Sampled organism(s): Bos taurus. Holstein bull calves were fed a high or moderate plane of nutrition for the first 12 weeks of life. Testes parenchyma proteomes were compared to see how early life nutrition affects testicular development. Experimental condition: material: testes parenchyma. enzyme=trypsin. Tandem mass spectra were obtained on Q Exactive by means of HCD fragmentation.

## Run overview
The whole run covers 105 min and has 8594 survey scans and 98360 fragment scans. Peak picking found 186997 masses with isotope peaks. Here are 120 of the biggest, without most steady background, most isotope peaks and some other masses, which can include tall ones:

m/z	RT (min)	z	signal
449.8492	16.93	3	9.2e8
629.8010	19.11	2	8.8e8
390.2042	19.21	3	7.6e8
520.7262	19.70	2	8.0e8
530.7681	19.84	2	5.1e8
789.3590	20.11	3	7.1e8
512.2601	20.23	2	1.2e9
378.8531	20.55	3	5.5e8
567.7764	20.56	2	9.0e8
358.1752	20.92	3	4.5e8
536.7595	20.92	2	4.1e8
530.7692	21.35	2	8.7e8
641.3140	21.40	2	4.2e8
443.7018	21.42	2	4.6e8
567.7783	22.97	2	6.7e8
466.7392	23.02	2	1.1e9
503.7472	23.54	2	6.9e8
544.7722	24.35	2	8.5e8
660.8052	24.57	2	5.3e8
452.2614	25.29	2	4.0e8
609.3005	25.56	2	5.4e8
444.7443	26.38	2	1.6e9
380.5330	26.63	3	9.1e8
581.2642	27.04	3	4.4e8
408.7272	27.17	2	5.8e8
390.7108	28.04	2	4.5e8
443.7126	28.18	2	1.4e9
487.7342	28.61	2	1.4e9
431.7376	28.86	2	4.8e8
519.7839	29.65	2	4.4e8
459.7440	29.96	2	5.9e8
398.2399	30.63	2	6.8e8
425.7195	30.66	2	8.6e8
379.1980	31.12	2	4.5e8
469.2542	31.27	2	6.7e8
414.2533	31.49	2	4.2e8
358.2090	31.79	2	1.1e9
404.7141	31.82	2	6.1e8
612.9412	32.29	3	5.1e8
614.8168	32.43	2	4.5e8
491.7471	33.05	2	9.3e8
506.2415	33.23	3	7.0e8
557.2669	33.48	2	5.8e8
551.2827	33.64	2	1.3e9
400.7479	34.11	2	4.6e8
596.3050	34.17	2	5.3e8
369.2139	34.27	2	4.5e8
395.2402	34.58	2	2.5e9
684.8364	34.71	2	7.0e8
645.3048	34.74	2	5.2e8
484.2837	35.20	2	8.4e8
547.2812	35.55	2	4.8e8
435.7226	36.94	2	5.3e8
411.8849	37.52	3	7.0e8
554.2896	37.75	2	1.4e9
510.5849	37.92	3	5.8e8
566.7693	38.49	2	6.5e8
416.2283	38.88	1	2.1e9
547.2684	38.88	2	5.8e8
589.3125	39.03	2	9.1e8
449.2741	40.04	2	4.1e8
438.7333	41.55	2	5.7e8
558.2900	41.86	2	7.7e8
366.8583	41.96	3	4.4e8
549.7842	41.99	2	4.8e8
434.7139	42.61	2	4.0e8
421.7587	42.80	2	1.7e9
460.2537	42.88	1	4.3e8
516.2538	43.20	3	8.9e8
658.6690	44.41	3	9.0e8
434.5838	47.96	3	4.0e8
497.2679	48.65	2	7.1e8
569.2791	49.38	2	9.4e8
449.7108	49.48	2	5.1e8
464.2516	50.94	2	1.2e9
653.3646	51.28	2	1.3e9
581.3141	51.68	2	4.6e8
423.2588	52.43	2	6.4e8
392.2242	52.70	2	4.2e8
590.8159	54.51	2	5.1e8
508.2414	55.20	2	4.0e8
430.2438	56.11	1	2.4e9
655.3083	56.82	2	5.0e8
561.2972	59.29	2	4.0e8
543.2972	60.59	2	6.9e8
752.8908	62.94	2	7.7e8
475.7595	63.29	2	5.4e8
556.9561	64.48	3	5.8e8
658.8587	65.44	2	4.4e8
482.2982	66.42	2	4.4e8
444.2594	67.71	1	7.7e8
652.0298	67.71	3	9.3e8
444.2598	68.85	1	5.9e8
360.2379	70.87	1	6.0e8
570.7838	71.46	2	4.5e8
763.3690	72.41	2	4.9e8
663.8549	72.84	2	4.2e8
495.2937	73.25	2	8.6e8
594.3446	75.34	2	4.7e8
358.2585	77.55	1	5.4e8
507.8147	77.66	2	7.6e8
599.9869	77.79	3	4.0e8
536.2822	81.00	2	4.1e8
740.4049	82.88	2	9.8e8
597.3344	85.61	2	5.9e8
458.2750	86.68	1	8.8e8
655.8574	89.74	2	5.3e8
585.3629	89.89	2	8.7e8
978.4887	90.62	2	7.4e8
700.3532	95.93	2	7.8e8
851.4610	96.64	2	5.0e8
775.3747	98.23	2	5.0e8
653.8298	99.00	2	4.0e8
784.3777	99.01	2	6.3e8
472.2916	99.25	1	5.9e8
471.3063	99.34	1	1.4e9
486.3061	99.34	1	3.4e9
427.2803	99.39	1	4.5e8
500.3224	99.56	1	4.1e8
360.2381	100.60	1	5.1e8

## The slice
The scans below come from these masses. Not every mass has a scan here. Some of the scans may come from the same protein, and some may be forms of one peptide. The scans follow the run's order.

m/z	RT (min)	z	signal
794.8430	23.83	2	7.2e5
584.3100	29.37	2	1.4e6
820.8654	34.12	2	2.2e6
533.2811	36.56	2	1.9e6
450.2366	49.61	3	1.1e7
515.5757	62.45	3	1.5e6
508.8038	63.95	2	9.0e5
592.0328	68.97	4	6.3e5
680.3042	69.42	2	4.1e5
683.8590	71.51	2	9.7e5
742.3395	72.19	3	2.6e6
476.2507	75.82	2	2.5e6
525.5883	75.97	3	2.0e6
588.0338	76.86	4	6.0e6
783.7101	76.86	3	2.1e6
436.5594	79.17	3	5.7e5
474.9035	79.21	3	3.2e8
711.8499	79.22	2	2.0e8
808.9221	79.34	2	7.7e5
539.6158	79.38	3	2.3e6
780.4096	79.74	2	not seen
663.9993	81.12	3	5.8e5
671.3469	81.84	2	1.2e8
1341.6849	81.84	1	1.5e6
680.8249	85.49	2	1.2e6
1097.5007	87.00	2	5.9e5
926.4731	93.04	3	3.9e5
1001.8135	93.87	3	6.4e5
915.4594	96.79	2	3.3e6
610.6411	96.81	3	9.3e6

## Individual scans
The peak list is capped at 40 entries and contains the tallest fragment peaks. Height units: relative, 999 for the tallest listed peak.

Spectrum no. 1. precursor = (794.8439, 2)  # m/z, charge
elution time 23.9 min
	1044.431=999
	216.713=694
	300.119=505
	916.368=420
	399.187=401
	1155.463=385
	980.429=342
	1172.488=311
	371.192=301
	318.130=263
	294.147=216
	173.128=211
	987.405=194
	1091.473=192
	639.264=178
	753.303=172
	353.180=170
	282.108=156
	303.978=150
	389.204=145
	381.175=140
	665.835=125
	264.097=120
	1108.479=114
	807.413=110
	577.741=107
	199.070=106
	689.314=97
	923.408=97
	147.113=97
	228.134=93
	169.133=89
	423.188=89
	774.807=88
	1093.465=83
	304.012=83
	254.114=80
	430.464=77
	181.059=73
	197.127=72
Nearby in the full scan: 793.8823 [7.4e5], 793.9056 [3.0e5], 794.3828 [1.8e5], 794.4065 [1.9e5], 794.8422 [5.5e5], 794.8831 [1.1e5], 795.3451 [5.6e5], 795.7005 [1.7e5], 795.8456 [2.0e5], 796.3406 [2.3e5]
Labelled peaks: y9 = 1044.431 | b3-H2O = 300.119 | y7 = 916.368 | b4-H2O = 399.187 | y10-NH3 = 1155.463 | y9-CH4SO = 980.429 | y10 = 1172.488 | b3 = 318.130 | y2 = 294.147 | y8 = 987.405 | y5 = 639.264 | y6 = 753.303 | y10-H2O²⁺ = 577.741 | b2-H2O = 199.070 | y8-CH4SO = 923.408 | y1 = 147.113 | int VQ = 228.134 | y3 = 423.188
Match: ESTVQGAYNSEEM[Oxidation]K (almost certain)
From: General transcription factor IIE subunit 1 (GTF2E1, A6QLI8)

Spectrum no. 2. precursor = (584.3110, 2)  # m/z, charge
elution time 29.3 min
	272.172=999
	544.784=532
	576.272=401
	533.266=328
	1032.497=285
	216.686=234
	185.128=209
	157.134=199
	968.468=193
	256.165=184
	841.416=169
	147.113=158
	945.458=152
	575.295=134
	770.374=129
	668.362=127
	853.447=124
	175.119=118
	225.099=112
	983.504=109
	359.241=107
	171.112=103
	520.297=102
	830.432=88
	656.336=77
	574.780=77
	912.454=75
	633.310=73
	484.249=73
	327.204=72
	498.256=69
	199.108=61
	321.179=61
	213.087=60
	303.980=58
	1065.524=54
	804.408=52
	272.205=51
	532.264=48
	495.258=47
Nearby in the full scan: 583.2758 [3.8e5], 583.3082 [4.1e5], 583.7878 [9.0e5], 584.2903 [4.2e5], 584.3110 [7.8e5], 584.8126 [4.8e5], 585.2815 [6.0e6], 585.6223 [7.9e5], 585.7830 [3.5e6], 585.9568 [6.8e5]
Labelled peaks: y2 = 272.172 | b2 = 185.128 | a2 = 157.134 | b3 = 256.165 | y8 = 841.416 | y7 = 770.374 | y1 = 175.119 | y6 = 656.336 | y9 = 912.454 | y4 = 484.249 | b4 = 327.204 | int PD = 213.087 | b6-NH3 = 495.258
Match: ALAAANATPDPR (almost certain)
From: Mitogen-activated protein kinase kinase kinase (MAP3K21, E1BFV2)
Looks chimeric with: TPDGQGLSTYK/2 at m/z 583.79, with y1 = 147.113 | b2 = 199.108 | y4 = 498.256 | y6 = 668.362 | y8 = 853.447 | y9 = 968.468 | y10 = 1065.524

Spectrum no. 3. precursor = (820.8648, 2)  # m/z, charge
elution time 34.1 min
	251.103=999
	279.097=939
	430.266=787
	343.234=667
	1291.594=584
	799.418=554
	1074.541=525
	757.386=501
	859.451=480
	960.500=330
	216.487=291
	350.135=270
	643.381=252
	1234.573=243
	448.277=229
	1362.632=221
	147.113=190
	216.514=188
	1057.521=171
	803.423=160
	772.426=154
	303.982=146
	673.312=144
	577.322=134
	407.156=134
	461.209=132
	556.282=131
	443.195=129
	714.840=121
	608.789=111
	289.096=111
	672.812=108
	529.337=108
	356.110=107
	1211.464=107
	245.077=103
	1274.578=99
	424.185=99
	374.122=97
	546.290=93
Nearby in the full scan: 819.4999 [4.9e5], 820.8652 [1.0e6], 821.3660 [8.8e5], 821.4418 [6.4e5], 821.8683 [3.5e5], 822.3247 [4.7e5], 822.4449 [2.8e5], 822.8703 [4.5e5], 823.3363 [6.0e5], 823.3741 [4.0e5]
Labelled peaks: a2 = 251.103 | b2 = 279.097 | y4 = 430.266 | y3 = 343.234 | y12 = 1291.594 | y10 = 1074.541 | y8 = 859.451 | y9 = 960.500 | b3 = 350.135 | y6 = 643.381 | y11 = 1234.573 | y13 = 1362.632 | y1 = 147.113 | y10-NH3 = 1057.521 | y7 = 772.426 | y13-NH3²⁺ = 673.312 | b4 = 407.156 | y11-H2O²⁺ = 608.789 | int AGC[Carbamidomethyl] = 289.096 | y13-H2O²⁺ = 672.812 | y5 = 529.337 | b11 = 1211.464 | y12-NH3 = 1274.578
Match: DYAGC[Carbamidomethyl]NTSENVSPVK (almost certain)
From: Myelin protein zero-like protein 1 (MPZL1, Q32PI9)

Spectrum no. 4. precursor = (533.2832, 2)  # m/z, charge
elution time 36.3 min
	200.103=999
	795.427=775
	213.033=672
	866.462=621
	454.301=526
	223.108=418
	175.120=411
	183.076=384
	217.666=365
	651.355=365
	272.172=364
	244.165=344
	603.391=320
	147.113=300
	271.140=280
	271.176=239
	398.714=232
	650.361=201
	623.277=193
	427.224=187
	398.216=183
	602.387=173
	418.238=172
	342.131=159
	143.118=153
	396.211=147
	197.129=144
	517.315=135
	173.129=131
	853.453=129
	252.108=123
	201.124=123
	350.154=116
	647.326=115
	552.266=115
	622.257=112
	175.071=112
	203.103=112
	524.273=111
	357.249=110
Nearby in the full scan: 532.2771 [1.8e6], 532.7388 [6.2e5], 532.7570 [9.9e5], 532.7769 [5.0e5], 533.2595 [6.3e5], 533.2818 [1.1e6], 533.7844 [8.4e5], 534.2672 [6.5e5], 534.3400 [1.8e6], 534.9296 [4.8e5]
Labelled peaks: b2 = 200.103 | y7 = 795.427 | y8 = 866.462 | y4 = 454.301 | b2-NH3 = 183.076 | y2 = 244.165 | y1 = 147.113 | b3 = 271.140 | y7²⁺ = 398.216 | int PED = 342.131 | int PEDPL = 552.266 | parent-H2O²⁺ = 524.273 | y3 = 357.249
Match: AQAPEDPLPK (almost certain)
From: Mitogen-activated protein kinase kinase kinase (MAP3K21, E1BFV2)

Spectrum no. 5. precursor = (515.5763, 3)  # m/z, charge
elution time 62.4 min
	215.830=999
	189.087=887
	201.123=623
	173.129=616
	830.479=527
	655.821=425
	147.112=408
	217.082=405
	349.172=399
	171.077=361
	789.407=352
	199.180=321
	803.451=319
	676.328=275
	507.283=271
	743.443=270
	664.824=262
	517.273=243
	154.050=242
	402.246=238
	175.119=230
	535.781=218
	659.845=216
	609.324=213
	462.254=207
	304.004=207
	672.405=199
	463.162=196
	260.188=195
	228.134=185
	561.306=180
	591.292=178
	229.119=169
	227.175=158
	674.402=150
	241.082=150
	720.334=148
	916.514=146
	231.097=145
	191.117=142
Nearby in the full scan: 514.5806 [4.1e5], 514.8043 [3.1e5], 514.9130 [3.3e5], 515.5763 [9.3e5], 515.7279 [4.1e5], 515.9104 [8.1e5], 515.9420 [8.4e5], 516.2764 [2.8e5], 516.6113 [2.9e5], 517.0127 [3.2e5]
Labelled peaks: a2 = 189.087 | y10-H2O²⁺ = 655.821 | y1 = 147.112 | b2 = 217.082 | y3 = 349.172 | y10²⁺ = 664.824 | y8²⁺ = 535.781 | y5 = 609.324 | y4 = 462.254 | y9-H2O²⁺ = 591.292 | y11-H2O²⁺ = 720.334
Match: SEEEFEK[Carbamidomethyl]FISDK (more likely than not)
From: Protein disulfide-isomerase A3 (PDIA3, P38657), if the peptide is right

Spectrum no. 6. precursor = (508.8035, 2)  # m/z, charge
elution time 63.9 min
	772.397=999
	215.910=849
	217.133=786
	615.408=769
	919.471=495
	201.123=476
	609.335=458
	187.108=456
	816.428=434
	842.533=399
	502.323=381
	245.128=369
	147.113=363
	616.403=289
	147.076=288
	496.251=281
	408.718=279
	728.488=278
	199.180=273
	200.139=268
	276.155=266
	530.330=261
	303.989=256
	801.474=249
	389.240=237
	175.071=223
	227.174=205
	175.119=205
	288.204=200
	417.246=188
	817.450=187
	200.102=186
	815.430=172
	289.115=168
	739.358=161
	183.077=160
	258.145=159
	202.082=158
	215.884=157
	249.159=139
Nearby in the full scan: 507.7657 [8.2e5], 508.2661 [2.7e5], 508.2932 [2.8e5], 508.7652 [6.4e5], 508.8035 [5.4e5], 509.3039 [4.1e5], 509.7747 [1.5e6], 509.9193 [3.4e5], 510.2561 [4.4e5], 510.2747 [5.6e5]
Labelled peaks: y5 = 615.408 | y7 = 842.533 | y4 = 502.323 | y1 = 147.113 | a2 = 147.076 | y6 = 728.488 | y2 = 276.155 | y3 = 389.240 | b2 = 175.071 | b3 = 289.115 | y2-H2O = 258.145
Match: SSNILLLEK (almost certain)
From: Mitogen-activated protein kinase kinase kinase (MAP3K21, E1BFV2)

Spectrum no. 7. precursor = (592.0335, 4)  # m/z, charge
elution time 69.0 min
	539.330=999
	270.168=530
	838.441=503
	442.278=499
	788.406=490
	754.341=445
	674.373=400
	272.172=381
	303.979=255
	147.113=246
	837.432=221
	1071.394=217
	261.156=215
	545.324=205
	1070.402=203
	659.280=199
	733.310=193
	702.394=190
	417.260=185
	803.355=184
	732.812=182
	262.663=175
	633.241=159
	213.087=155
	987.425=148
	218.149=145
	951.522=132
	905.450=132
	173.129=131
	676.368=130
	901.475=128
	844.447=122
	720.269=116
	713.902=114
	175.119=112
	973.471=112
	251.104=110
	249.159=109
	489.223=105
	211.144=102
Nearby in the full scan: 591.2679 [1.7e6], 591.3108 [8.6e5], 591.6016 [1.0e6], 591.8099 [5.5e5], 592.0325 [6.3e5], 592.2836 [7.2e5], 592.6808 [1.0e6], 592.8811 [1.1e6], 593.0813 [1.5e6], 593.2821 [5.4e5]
Labelled peaks: b6 = 788.406 | b5 = 674.373 | y1 = 147.113 | y2 = 261.156 | b4 = 545.324 | y11²⁺ = 659.280 | y12²⁺ iso1 = 733.310 | b3 = 417.260 | y12²⁺ = 732.812 | y8 = 987.425 | b7 = 901.475
Match: RFIQENIFGIC[Carbamidomethyl]PHM[Oxidation]TEDNK (almost certain)
From: Protein disulfide-isomerase A3 (PDIA3, P38657)

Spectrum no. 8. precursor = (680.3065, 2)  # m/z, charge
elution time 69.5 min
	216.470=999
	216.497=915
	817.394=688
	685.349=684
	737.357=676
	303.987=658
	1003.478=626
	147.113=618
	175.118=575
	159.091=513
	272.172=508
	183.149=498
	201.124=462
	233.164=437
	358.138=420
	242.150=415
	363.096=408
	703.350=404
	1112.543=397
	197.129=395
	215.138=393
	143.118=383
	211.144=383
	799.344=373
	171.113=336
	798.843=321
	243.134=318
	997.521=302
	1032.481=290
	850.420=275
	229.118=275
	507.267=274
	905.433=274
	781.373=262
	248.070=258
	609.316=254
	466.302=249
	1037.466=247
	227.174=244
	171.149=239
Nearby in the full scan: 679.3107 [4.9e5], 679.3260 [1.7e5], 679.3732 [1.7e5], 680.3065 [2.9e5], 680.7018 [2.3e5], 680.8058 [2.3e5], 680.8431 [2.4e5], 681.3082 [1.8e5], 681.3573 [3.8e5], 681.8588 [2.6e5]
Labelled peaks: y6 = 737.357 | y1 = 175.118 | b3 = 363.096 | y9 = 1112.543 | y8 = 997.521 | y4 = 507.267 | b2 = 248.070
Match: SC[Carbamidomethyl]DFLTEGFQR (almost certain)
From: NHS actin remodeling regulator (NHS, A0ABI0NLQ9)
Looks chimeric with: NDQWNWDNIR/2 at m/z 680.81, with b3 = 358.138 | y5 = 703.350 | y6 = 817.394 | y7 = 1003.478

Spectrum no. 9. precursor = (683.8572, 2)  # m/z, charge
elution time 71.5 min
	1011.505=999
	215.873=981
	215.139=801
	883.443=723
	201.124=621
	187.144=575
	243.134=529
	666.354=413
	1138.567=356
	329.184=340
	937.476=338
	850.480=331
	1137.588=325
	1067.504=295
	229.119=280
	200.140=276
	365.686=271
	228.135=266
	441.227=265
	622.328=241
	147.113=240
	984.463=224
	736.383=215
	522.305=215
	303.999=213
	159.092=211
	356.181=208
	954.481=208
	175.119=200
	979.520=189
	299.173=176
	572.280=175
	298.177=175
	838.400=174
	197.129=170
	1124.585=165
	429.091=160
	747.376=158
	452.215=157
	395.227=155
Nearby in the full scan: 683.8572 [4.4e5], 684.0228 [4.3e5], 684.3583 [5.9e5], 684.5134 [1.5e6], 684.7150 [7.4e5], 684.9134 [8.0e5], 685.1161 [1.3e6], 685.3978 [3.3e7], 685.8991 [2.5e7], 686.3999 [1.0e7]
Labelled peaks: y10 = 1011.505 | a2 = 215.139 | y8 = 883.443 | b2 = 243.134 | y5 = 622.328 | y9 = 954.481 | y1 = 175.119 | int IGAG = 299.173 | y11 = 1124.585 | b4-H2O = 395.227
Match: ELIGAGGFGQVYR (almost certain)
From: Mitogen-activated protein kinase kinase kinase (MAP3K21, E1BFV2)

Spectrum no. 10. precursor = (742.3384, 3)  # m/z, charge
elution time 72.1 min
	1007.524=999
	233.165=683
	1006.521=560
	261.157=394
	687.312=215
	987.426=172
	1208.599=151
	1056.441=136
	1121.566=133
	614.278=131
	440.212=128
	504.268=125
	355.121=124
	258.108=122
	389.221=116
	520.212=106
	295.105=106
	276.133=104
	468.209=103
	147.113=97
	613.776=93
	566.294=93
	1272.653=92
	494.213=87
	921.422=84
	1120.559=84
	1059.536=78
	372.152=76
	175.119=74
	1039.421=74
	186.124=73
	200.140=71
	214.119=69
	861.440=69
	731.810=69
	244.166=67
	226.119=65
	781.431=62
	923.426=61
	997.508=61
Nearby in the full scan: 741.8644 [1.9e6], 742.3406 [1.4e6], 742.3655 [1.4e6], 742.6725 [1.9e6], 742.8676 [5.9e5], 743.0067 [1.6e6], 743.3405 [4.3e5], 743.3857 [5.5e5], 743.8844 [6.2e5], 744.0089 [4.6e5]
Labelled peaks: no assignments
Match: no reliable match

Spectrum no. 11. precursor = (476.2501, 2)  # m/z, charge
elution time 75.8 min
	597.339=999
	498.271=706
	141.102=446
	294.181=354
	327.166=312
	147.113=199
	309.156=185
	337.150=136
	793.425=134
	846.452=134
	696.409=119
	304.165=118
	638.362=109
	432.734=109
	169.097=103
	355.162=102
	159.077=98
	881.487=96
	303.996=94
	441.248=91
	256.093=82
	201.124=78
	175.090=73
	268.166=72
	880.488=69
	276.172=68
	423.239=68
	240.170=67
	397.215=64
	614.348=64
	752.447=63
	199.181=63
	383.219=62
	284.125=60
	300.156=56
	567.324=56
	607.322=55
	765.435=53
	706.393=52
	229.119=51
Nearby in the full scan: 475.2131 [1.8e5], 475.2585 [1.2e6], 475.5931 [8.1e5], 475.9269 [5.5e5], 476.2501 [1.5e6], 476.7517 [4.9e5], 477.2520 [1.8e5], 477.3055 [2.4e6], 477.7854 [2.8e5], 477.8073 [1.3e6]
Labelled peaks: y5 = 597.339 | y4 = 498.271 | int S[Dehydrated]V-CO = 141.102 | y2 = 294.181 | a4 = 327.166 | y1 = 147.113 | b4-H2O = 337.150 | y6 = 696.409 | int VGF = 304.165 | int S[Dehydrated]V = 169.097 | b4 = 355.162 | a2 = 159.077 | y3 = 441.248 | b3 = 256.093 | int S[Dehydrated]VV = 268.166 | y2-H2O = 276.172 | y3-H2O = 423.239 | y7²⁺ = 383.219 | y7 = 765.435
Match: DAS[Dehydrated]VVGFFK (more likely than not); D[Dehydrated]ASVVGFFK (less likely)
The fragments leave the site open.
From: Protein disulfide-isomerase A3 (PDIA3, P38657)

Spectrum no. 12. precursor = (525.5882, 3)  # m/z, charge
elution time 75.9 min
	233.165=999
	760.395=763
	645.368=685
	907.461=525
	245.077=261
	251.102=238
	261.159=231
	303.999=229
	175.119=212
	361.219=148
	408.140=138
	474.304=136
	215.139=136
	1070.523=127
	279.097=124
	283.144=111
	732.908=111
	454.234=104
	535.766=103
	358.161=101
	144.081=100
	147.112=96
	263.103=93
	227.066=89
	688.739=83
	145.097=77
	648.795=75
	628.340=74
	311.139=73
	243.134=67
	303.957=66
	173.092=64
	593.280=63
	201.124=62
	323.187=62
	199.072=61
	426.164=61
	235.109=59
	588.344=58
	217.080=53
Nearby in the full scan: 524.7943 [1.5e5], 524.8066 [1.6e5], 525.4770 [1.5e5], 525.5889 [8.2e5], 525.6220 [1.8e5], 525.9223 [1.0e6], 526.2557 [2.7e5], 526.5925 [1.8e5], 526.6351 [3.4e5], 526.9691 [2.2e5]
Labelled peaks: a2 = 233.165 | y6 = 760.395 | y5 = 645.368 | y7 = 907.461 | int ED = 245.077 | int DY-CO = 251.102 | b2 = 261.159 | y1 = 175.119 | y2 = 361.219 | int EDY = 408.140 | y3 = 474.304 | int LE-CO = 215.139 | y8 = 1070.523 | int DY = 279.097 | int YF-CO = 283.144 | y7²⁺ = 454.234 | y8²⁺ = 535.766 | int LED = 358.161 | int FD = 263.103 | int ED-H2O = 227.066 | y10-H2O²⁺ = 648.795 | y5-NH3 = 628.340 | int YF = 311.139 | int LE = 243.134 | y9²⁺ = 593.280 | y5²⁺ = 323.187 | int DYF = 426.164 | int FD-CO = 235.109 | y4 = 588.344 | int ED-CO = 217.080
Match: FLEDYFDGNLK[Carboxymethyl]R (more likely than not)
From: Protein disulfide-isomerase A3 (PDIA3, P38657), if the peptide is right

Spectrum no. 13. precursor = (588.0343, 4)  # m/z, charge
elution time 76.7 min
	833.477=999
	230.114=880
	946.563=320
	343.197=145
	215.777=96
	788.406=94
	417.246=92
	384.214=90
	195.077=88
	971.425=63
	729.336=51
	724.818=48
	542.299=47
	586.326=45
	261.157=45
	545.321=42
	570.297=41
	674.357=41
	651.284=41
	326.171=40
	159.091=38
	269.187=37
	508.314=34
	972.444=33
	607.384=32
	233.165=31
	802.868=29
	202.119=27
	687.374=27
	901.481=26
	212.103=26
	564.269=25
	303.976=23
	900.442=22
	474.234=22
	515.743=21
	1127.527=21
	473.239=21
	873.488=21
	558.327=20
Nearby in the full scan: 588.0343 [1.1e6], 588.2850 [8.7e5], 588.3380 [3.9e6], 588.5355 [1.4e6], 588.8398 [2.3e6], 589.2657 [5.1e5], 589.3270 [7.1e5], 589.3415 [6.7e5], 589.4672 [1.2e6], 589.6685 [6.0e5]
Compared with scan 7, this peptide measures about 16.00 Da lighter. The peaks in common include scan 7's b4, b5, b6, b7 and y2. Moved by the same mass, divided by the ion's charge: that scan's y8 to 971.425, y11²⁺ to 651.284, y12²⁺ to 724.818.
Labelled peaks: b6 = 788.406 | y8 = 971.425 | y12²⁺ = 724.818 | y2 = 261.157 | b4 = 545.321 | b5 = 674.357 | y11²⁺ = 651.284 | b7 = 901.481
Match: RFIQENIFGIC[Carbamidomethyl]PHMTEDNK (highly likely)
From: Protein disulfide-isomerase A3 (PDIA3, P38657)
Looks chimeric with: TQIPEVFLTK/2 at m/z 588.34, with b2 = 230.114 | b3 = 343.197 | y4 = 508.314 | y5 = 607.384 | y7 = 833.477 | y8 = 946.563

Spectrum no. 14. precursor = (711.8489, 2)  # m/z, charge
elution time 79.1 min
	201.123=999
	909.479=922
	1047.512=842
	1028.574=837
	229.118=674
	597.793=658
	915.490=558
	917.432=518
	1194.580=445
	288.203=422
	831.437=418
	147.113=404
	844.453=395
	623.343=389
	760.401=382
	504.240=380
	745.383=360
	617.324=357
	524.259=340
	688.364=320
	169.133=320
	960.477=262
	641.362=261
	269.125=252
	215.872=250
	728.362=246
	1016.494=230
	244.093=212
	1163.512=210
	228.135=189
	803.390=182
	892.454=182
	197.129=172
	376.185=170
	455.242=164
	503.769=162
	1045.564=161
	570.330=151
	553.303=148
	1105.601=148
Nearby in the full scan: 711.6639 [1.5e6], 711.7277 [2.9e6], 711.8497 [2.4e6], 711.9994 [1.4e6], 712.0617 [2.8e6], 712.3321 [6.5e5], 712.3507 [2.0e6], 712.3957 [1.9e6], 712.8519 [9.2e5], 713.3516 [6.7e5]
Labelled peaks: a2 = 201.123 | y9 = 1047.512 | b2 = 229.118 | y10²⁺ = 597.793 | y10 = 1194.580 | y7 = 831.437 | y1 = 147.113 | y5 = 623.343 | y6 = 760.401 | y9²⁺ = 524.259 | y8 = 960.477 | b3 = 376.185
Match: DLFSEAHSEFLK (almost certain)
From: Protein disulfide-isomerase A3 (PDIA3, P38657)
Looks chimeric with: LGGLTQAPGNPVLAVQINQDK/3 at m/z 711.73, with b3 = 228.135 | y4 = 504.240 | y5 = 617.324 | b7 = 641.362 | y6 = 745.383 | y7 = 844.453 | b10 = 909.479 | y8 = 915.490 | y9 = 1028.574 | b12 = 1105.601

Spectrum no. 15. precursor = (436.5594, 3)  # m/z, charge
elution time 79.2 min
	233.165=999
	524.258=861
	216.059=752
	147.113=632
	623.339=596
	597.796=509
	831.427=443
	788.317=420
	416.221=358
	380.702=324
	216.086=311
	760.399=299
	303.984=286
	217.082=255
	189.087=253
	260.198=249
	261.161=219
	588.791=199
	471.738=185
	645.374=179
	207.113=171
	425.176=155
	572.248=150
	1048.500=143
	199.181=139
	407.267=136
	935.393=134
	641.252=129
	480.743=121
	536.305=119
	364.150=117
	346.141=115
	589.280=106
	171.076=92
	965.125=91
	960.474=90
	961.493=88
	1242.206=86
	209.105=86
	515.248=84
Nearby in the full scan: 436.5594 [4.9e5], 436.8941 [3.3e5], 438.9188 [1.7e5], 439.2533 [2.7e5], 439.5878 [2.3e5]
Relative to scan 14, this peptide measures about 115.03 Da lighter. Recurring here: scan 14's y1, y5, y6, y7, y8, y9²⁺ and y10²⁺. Shifted by that mass: scan 14's b3 to 261.161 (b2 here).
Labelled peaks: a2 = 233.165 | y9²⁺ = 524.258 | y1 = 147.113 | y5 = 623.339 | y10²⁺ = 597.796 | y7 = 831.427 | y7²⁺ = 416.221 | y6²⁺ = 380.702 | y6 = 760.399 | int SE = 217.082 | int SE-CO = 189.087 | y2 = 260.198 | b2 = 261.161 | y10-H2O²⁺ = 588.791 | y8-H2O²⁺ = 471.738 | int SEAH = 425.176 | y3 = 407.267 | y8²⁺ = 480.743 | y4 = 536.305 | int FSE = 364.150 | int FSE-H2O = 346.141 | y10-NH3²⁺ = 589.280 | y8 = 960.474 | int AH = 209.105 | y9-H2O²⁺ = 515.248
Match: LFSEAHSEFLK (almost certain)
From: Protein disulfide-isomerase A3 (PDIA3, P38657)

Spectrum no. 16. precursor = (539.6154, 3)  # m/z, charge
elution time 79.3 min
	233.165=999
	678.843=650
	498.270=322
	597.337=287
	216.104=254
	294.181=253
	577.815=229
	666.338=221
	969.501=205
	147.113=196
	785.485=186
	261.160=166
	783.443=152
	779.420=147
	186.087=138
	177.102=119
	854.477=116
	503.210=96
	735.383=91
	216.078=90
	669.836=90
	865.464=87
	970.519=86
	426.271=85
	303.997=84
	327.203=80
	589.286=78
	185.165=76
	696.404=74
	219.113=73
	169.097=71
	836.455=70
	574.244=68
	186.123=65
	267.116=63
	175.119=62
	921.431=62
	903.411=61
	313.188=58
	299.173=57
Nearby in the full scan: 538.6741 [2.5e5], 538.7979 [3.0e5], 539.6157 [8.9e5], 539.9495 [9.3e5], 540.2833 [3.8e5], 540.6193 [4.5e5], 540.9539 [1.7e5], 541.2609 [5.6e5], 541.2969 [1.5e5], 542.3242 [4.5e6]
Labelled peaks: a2 = 233.165 | y12²⁺ = 678.843 | y4 = 498.270 | y5 = 597.337 | y2 = 294.181 | y10²⁺ = 577.815 | y9 = 969.501 | y1 = 147.113 | b2 = 261.160 | y7 = 783.443 | y8 = 854.477 | int SDK[Carbamidomethyl]D = 503.210 | y13²⁺ = 735.383 | y12-H2O²⁺ = 669.836 | y6 = 696.404 | b8 = 921.431 | b8-H2O = 903.411 | y5²⁺ = 299.173
Match: FISDK[Carbamidomethyl]DASVVGFFK (highly likely)
From: Protein disulfide-isomerase A3 (PDIA3, P38657)

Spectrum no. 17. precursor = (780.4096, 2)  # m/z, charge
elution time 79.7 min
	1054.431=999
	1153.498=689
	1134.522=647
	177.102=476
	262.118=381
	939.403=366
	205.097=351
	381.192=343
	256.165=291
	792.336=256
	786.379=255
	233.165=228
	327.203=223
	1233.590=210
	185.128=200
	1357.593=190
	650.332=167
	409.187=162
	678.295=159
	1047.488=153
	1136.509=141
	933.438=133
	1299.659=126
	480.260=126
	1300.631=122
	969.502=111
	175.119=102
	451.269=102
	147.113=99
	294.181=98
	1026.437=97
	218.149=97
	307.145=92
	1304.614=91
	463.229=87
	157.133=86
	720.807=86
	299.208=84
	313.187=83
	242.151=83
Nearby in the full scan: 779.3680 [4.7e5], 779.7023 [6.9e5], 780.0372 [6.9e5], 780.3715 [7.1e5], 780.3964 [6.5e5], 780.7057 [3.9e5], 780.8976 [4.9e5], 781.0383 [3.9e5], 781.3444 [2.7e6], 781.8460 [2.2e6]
Compared with scan 16, the neutral mass is about 57.02 Da lighter. Shared peaks include that scan's y1, y2 and y9. Shifted by that mass, divided by the ion's charge: scan 16's y12²⁺ to 650.332.
Labelled peaks: a2 = 233.165 | y12²⁺ = 650.332 | y12 = 1299.659 | y4-H2O = 480.260 | y9 = 969.502 | y1 = 147.113 | y2 = 294.181
Match: FISDKDASVVGFFK (highly likely)
From: Protein disulfide-isomerase A3 (PDIA3, P38657)
Looks chimeric with: GFGFVDFNSEEDAK/2 at m/z 781.34, with b2 = 205.097 | y2 = 218.149 | b3 = 262.118 | b4 = 409.187 | y6 = 678.295 | y7 = 792.336 | y8 = 939.403 | y9 = 1054.431 | y10 = 1153.498 | y12 = 1357.593

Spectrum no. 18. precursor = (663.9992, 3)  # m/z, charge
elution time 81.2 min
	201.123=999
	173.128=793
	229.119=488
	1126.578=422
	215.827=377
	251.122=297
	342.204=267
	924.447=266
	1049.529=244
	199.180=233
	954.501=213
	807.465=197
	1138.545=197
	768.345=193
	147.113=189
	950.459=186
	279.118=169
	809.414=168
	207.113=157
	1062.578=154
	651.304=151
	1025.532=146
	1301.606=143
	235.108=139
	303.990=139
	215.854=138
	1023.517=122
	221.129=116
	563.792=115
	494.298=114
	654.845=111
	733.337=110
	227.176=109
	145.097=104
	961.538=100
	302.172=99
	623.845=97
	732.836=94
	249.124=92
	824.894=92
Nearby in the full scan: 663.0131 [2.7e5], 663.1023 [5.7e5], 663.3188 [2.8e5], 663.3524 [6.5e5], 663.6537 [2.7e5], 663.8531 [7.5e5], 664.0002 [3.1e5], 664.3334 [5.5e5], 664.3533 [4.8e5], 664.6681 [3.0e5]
Labelled peaks: a2 = 201.123 | b2 = 229.119 | b3 = 342.204 | y7 = 924.447 | y9 = 1138.545 | y12²⁺ = 768.345 | y1 = 147.113 | y6 = 809.414 | y10²⁺ = 651.304 | y10 = 1301.606 | y8 = 1023.517 | y11²⁺ iso1 = 733.337 | y11²⁺ = 732.836 | y13²⁺ = 824.894
Match: DLLIAYYDVDYEK[Carbamidomethyl]NAK (more likely than not)
From: Protein disulfide-isomerase A3 (PDIA3, P38657), if the peptide is right

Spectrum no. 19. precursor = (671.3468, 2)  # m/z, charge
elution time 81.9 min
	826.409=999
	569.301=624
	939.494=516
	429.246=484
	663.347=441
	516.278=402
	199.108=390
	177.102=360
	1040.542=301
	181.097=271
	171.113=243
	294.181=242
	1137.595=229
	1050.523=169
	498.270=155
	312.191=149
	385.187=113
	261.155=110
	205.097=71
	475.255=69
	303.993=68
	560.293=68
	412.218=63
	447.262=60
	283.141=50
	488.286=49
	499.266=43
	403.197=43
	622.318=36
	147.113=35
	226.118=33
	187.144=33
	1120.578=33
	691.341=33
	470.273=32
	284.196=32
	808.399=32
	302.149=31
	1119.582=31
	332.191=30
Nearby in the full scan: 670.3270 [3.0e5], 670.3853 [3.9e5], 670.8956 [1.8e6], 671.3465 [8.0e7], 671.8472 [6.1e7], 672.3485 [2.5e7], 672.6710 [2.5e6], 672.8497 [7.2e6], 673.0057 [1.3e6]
Labelled peaks: b7 = 826.409 | y10²⁺ = 569.301 | y8 = 939.494 | y4 = 429.246 | y6 = 663.347 | b5 = 516.278 | int PT = 199.108 | a2 = 177.102 | y9 = 1040.542 | int PT-H2O = 181.097 | int PT-CO = 171.113 | int PTI-H2O = 294.181 | y10 = 1137.595 | b5-H2O = 498.270 | int PTI = 312.191 | b4-H2O = 385.187 | y2 = 261.155 | b2 = 205.097 | int PTIY = 475.255 | y10-H2O²⁺ = 560.293 | y4-NH3 = 412.218 | int PAN = 283.141 | a5 = 488.286 | b4 = 403.197 | y1 = 147.113 | y10-H2O iso1 = 1120.578 | b7-H2O = 808.399 | b3 = 302.149 | y10-H2O = 1119.582 | y3 = 332.191
Match: GFPTIYFSPANK (almost certain)
From: Protein disulfide-isomerase A3 (PDIA3, P38657)

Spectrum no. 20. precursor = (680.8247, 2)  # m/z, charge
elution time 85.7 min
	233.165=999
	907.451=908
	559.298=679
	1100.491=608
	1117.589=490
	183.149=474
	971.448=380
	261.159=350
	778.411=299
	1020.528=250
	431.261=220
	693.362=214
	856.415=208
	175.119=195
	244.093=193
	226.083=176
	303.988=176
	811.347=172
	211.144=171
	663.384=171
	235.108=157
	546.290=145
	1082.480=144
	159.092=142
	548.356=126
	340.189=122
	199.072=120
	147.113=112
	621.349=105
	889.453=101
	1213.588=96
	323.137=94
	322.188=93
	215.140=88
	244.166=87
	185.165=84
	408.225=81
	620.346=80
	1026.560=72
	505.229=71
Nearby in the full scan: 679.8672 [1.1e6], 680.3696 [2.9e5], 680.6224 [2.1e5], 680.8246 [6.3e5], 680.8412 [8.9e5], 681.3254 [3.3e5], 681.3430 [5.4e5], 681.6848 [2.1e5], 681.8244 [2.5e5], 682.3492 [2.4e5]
Labelled peaks: a2 = 233.165 | y9 = 1100.491 | y8 = 971.448 | b2 = 261.159 | y4 = 431.261 | y6 = 693.362 | y7 = 856.415 | y5 = 546.290 | y9-H2O = 1082.480 | y1 = 147.113 | y10 = 1213.588 | b4 = 505.229
Match: FLEDYFDGNLK (almost certain)
From: Protein disulfide-isomerase A3 (PDIA3, P38657)
Looks chimeric with: ENPIEDDLIFR/2 at m/z 680.84, with y1 = 175.119 | b2 = 244.093 | y2 = 322.188 | y4 = 548.356 | y5 = 663.384 | y6 = 778.411 | y7 = 907.451 | y9 = 1117.589

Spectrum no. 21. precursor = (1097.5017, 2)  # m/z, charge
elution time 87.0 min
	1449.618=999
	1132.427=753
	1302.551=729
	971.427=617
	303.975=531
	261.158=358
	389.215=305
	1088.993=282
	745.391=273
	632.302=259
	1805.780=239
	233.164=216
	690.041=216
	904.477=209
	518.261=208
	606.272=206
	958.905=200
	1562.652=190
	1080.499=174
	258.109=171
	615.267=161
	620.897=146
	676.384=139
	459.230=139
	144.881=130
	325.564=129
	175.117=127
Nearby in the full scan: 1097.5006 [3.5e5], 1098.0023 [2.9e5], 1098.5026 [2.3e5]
Labelled peaks: no assignments
Match: no peptide assigned

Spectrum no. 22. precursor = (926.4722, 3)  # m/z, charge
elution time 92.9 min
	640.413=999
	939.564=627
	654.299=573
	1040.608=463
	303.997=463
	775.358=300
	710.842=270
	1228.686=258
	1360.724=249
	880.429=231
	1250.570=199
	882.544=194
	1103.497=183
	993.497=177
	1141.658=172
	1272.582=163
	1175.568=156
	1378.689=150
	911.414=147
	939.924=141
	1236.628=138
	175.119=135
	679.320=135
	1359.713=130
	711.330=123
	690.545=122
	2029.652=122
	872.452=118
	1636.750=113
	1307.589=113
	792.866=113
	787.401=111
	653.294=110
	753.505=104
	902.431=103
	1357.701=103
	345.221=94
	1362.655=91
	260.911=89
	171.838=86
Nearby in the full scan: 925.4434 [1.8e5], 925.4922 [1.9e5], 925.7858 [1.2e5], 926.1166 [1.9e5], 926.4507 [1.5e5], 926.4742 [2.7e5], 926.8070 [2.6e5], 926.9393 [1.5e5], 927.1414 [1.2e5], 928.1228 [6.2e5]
Labelled peaks: y6 = 640.413 | y9 = 939.564 | b11²⁺ = 654.299 | y10 = 1040.608 | b13²⁺ = 775.358 | b12²⁺ = 710.842 | y12 = 1228.686 | b10 = 1250.570 | y8 = 882.544 | b9 = 1103.497 | y11 = 1141.658 | b16-NH3²⁺ = 911.414 | b17-NH3²⁺ = 939.924 | y23-H2O²⁺ = 1236.628 | y1 = 175.119 | b14 = 1636.750 | b11 = 1307.589 | y7 = 753.505 | y3 = 345.221
Match: K[Carboxymethyl]TFSHELSDFGLESTTGEIPVVAVR (more likely than not)
From: Protein disulfide-isomerase A3 (PDIA3, P38657), if the peptide is right

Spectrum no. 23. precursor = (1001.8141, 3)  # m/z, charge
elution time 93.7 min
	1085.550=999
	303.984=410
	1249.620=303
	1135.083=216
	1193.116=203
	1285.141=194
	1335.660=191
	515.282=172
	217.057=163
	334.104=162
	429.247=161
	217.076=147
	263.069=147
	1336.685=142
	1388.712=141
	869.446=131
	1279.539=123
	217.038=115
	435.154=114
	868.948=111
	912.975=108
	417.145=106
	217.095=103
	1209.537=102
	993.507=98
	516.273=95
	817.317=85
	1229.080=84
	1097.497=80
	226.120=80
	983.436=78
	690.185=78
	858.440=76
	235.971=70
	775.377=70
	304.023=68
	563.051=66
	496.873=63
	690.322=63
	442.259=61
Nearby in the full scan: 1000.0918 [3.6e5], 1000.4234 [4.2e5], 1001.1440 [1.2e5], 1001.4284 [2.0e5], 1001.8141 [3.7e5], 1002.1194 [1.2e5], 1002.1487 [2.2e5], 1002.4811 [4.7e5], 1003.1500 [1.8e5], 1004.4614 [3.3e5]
Labelled peaks: y19²⁺ = 1085.550 | y22²⁺ = 1249.620 | y20²⁺ = 1135.083 | y23²⁺ = 1285.141 | y24²⁺ = 1335.660 | b3 = 334.104 | y4 = 429.247 | b2 = 263.069 | b4 = 435.154 | b4-H2O = 417.145 | y17²⁺ = 993.507 | y5 = 516.273
Match: M[Oxidation]DATANDVPSPYEVRGFPTIYFSPANK (highly likely)
From: Protein disulfide-isomerase A3 (PDIA3, P38657)

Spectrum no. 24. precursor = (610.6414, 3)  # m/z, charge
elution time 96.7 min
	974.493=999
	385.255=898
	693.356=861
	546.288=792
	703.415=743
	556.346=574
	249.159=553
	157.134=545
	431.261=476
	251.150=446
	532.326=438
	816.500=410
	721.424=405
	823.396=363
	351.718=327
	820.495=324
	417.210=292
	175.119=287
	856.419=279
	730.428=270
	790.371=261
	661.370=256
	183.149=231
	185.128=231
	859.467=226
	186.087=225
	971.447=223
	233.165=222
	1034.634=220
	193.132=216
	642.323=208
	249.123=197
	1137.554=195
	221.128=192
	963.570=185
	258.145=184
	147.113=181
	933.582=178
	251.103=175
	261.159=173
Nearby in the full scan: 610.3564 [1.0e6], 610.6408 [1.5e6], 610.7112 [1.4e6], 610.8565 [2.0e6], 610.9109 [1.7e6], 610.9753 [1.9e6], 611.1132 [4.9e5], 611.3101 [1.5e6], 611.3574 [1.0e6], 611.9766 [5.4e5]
Relative to scan 20, the neutral mass is about 469.27 Da heavier. Shared peaks include that scan's y1, y4, y5, y6, y7 and y8. Shifted by that mass: scan 20's b2 to 730.428 (b6 here), b4 to 974.493 (b8 here).
Labelled peaks: b8 = 974.493 | y6 = 693.356 | y5 = 546.288 | a2 = 157.134 | y4 = 431.261 | y13²⁺ = 823.396 | y7 = 856.419 | b6 = 730.428 | b2 = 185.128 | b7 = 859.467 | y8 = 971.447 | b9 = 1137.554 | y1 = 147.113
Match: ALERFLEDYFDGNLK (almost certain)
From: Protein disulfide-isomerase A3 (PDIA3, P38657)

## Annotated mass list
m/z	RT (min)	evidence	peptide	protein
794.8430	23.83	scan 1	ESTVQGAYNSEEM[Oxidation]K	GTF2E1
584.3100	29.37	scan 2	ALAAANATPDPR	MAP3K21
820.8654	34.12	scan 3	DYAGC[Carbamidomethyl]NTSENVSPVK	MPZL1
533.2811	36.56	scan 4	AQAPEDPLPK	MAP3K21
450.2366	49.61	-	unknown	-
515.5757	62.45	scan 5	SEEEFEK[Carbamidomethyl]FISDK (uncertain)	PDIA3, if the peptide is right
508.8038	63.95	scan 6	SSNILLLEK	MAP3K21
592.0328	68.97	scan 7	RFIQENIFGIC[Carbamidomethyl]PHM[Oxidation]TEDNK	PDIA3
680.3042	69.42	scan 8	SC[Carbamidomethyl]DFLTEGFQR	NHS
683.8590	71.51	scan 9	ELIGAGGFGQVYR	MAP3K21
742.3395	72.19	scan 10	unknown	-
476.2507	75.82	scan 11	DAS[Dehydrated]VVGFFK (site uncertain)	PDIA3
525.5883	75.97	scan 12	FLEDYFDGNLK[Carboxymethyl]R (uncertain)	PDIA3, if the peptide is right
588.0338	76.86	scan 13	RFIQENIFGIC[Carbamidomethyl]PHMTEDNK	PDIA3
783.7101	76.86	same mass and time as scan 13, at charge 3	RFIQENIFGIC[Carbamidomethyl]PHMTEDNK	PDIA3
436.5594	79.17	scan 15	LFSEAHSEFLK	PDIA3
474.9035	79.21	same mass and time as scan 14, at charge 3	DLFSEAHSEFLK	PDIA3
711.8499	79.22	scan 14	DLFSEAHSEFLK	PDIA3
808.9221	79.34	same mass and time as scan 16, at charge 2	FISDK[Carbamidomethyl]DASVVGFFK	PDIA3
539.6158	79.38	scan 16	FISDK[Carbamidomethyl]DASVVGFFK	PDIA3
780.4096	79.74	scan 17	FISDKDASVVGFFK	PDIA3
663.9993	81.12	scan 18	DLLIAYYDVDYEK[Carbamidomethyl]NAK (uncertain)	PDIA3, if the peptide is right
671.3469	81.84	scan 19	GFPTIYFSPANK	PDIA3
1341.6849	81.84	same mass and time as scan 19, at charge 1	GFPTIYFSPANK	PDIA3
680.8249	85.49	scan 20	FLEDYFDGNLK	PDIA3
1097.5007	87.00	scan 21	unknown	-
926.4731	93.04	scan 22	K[Carboxymethyl]TFSHELSDFGLESTTGEIPVVAVR (uncertain)	PDIA3, if the peptide is right
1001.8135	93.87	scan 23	M[Oxidation]DATANDVPSPYEVRGFPTIYFSPANK	PDIA3
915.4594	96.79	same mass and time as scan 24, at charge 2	ALERFLEDYFDGNLK	PDIA3
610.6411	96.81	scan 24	ALERFLEDYFDGNLK	PDIA3

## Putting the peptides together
- Scans 2, 4, 6 and 9: 4 peptides of Mitogen-activated protein kinase kinase kinase (MAP3K21, E1BFV2). These scans cover residues 133-145, 216-227, 271-279 and 750-759 of its 1047 residues.
- Scans 7, 11, 13, 14, 15, 16, 17, 19, 20, 23 and 24: 9 peptides of Protein disulfide-isomerase A3 (PDIA3, P38657). These scans cover residues 148-173, 234-252, 348-362 and 434-460 of its 505 residues. Scans 5, 12, 18 and 22 may belong here too.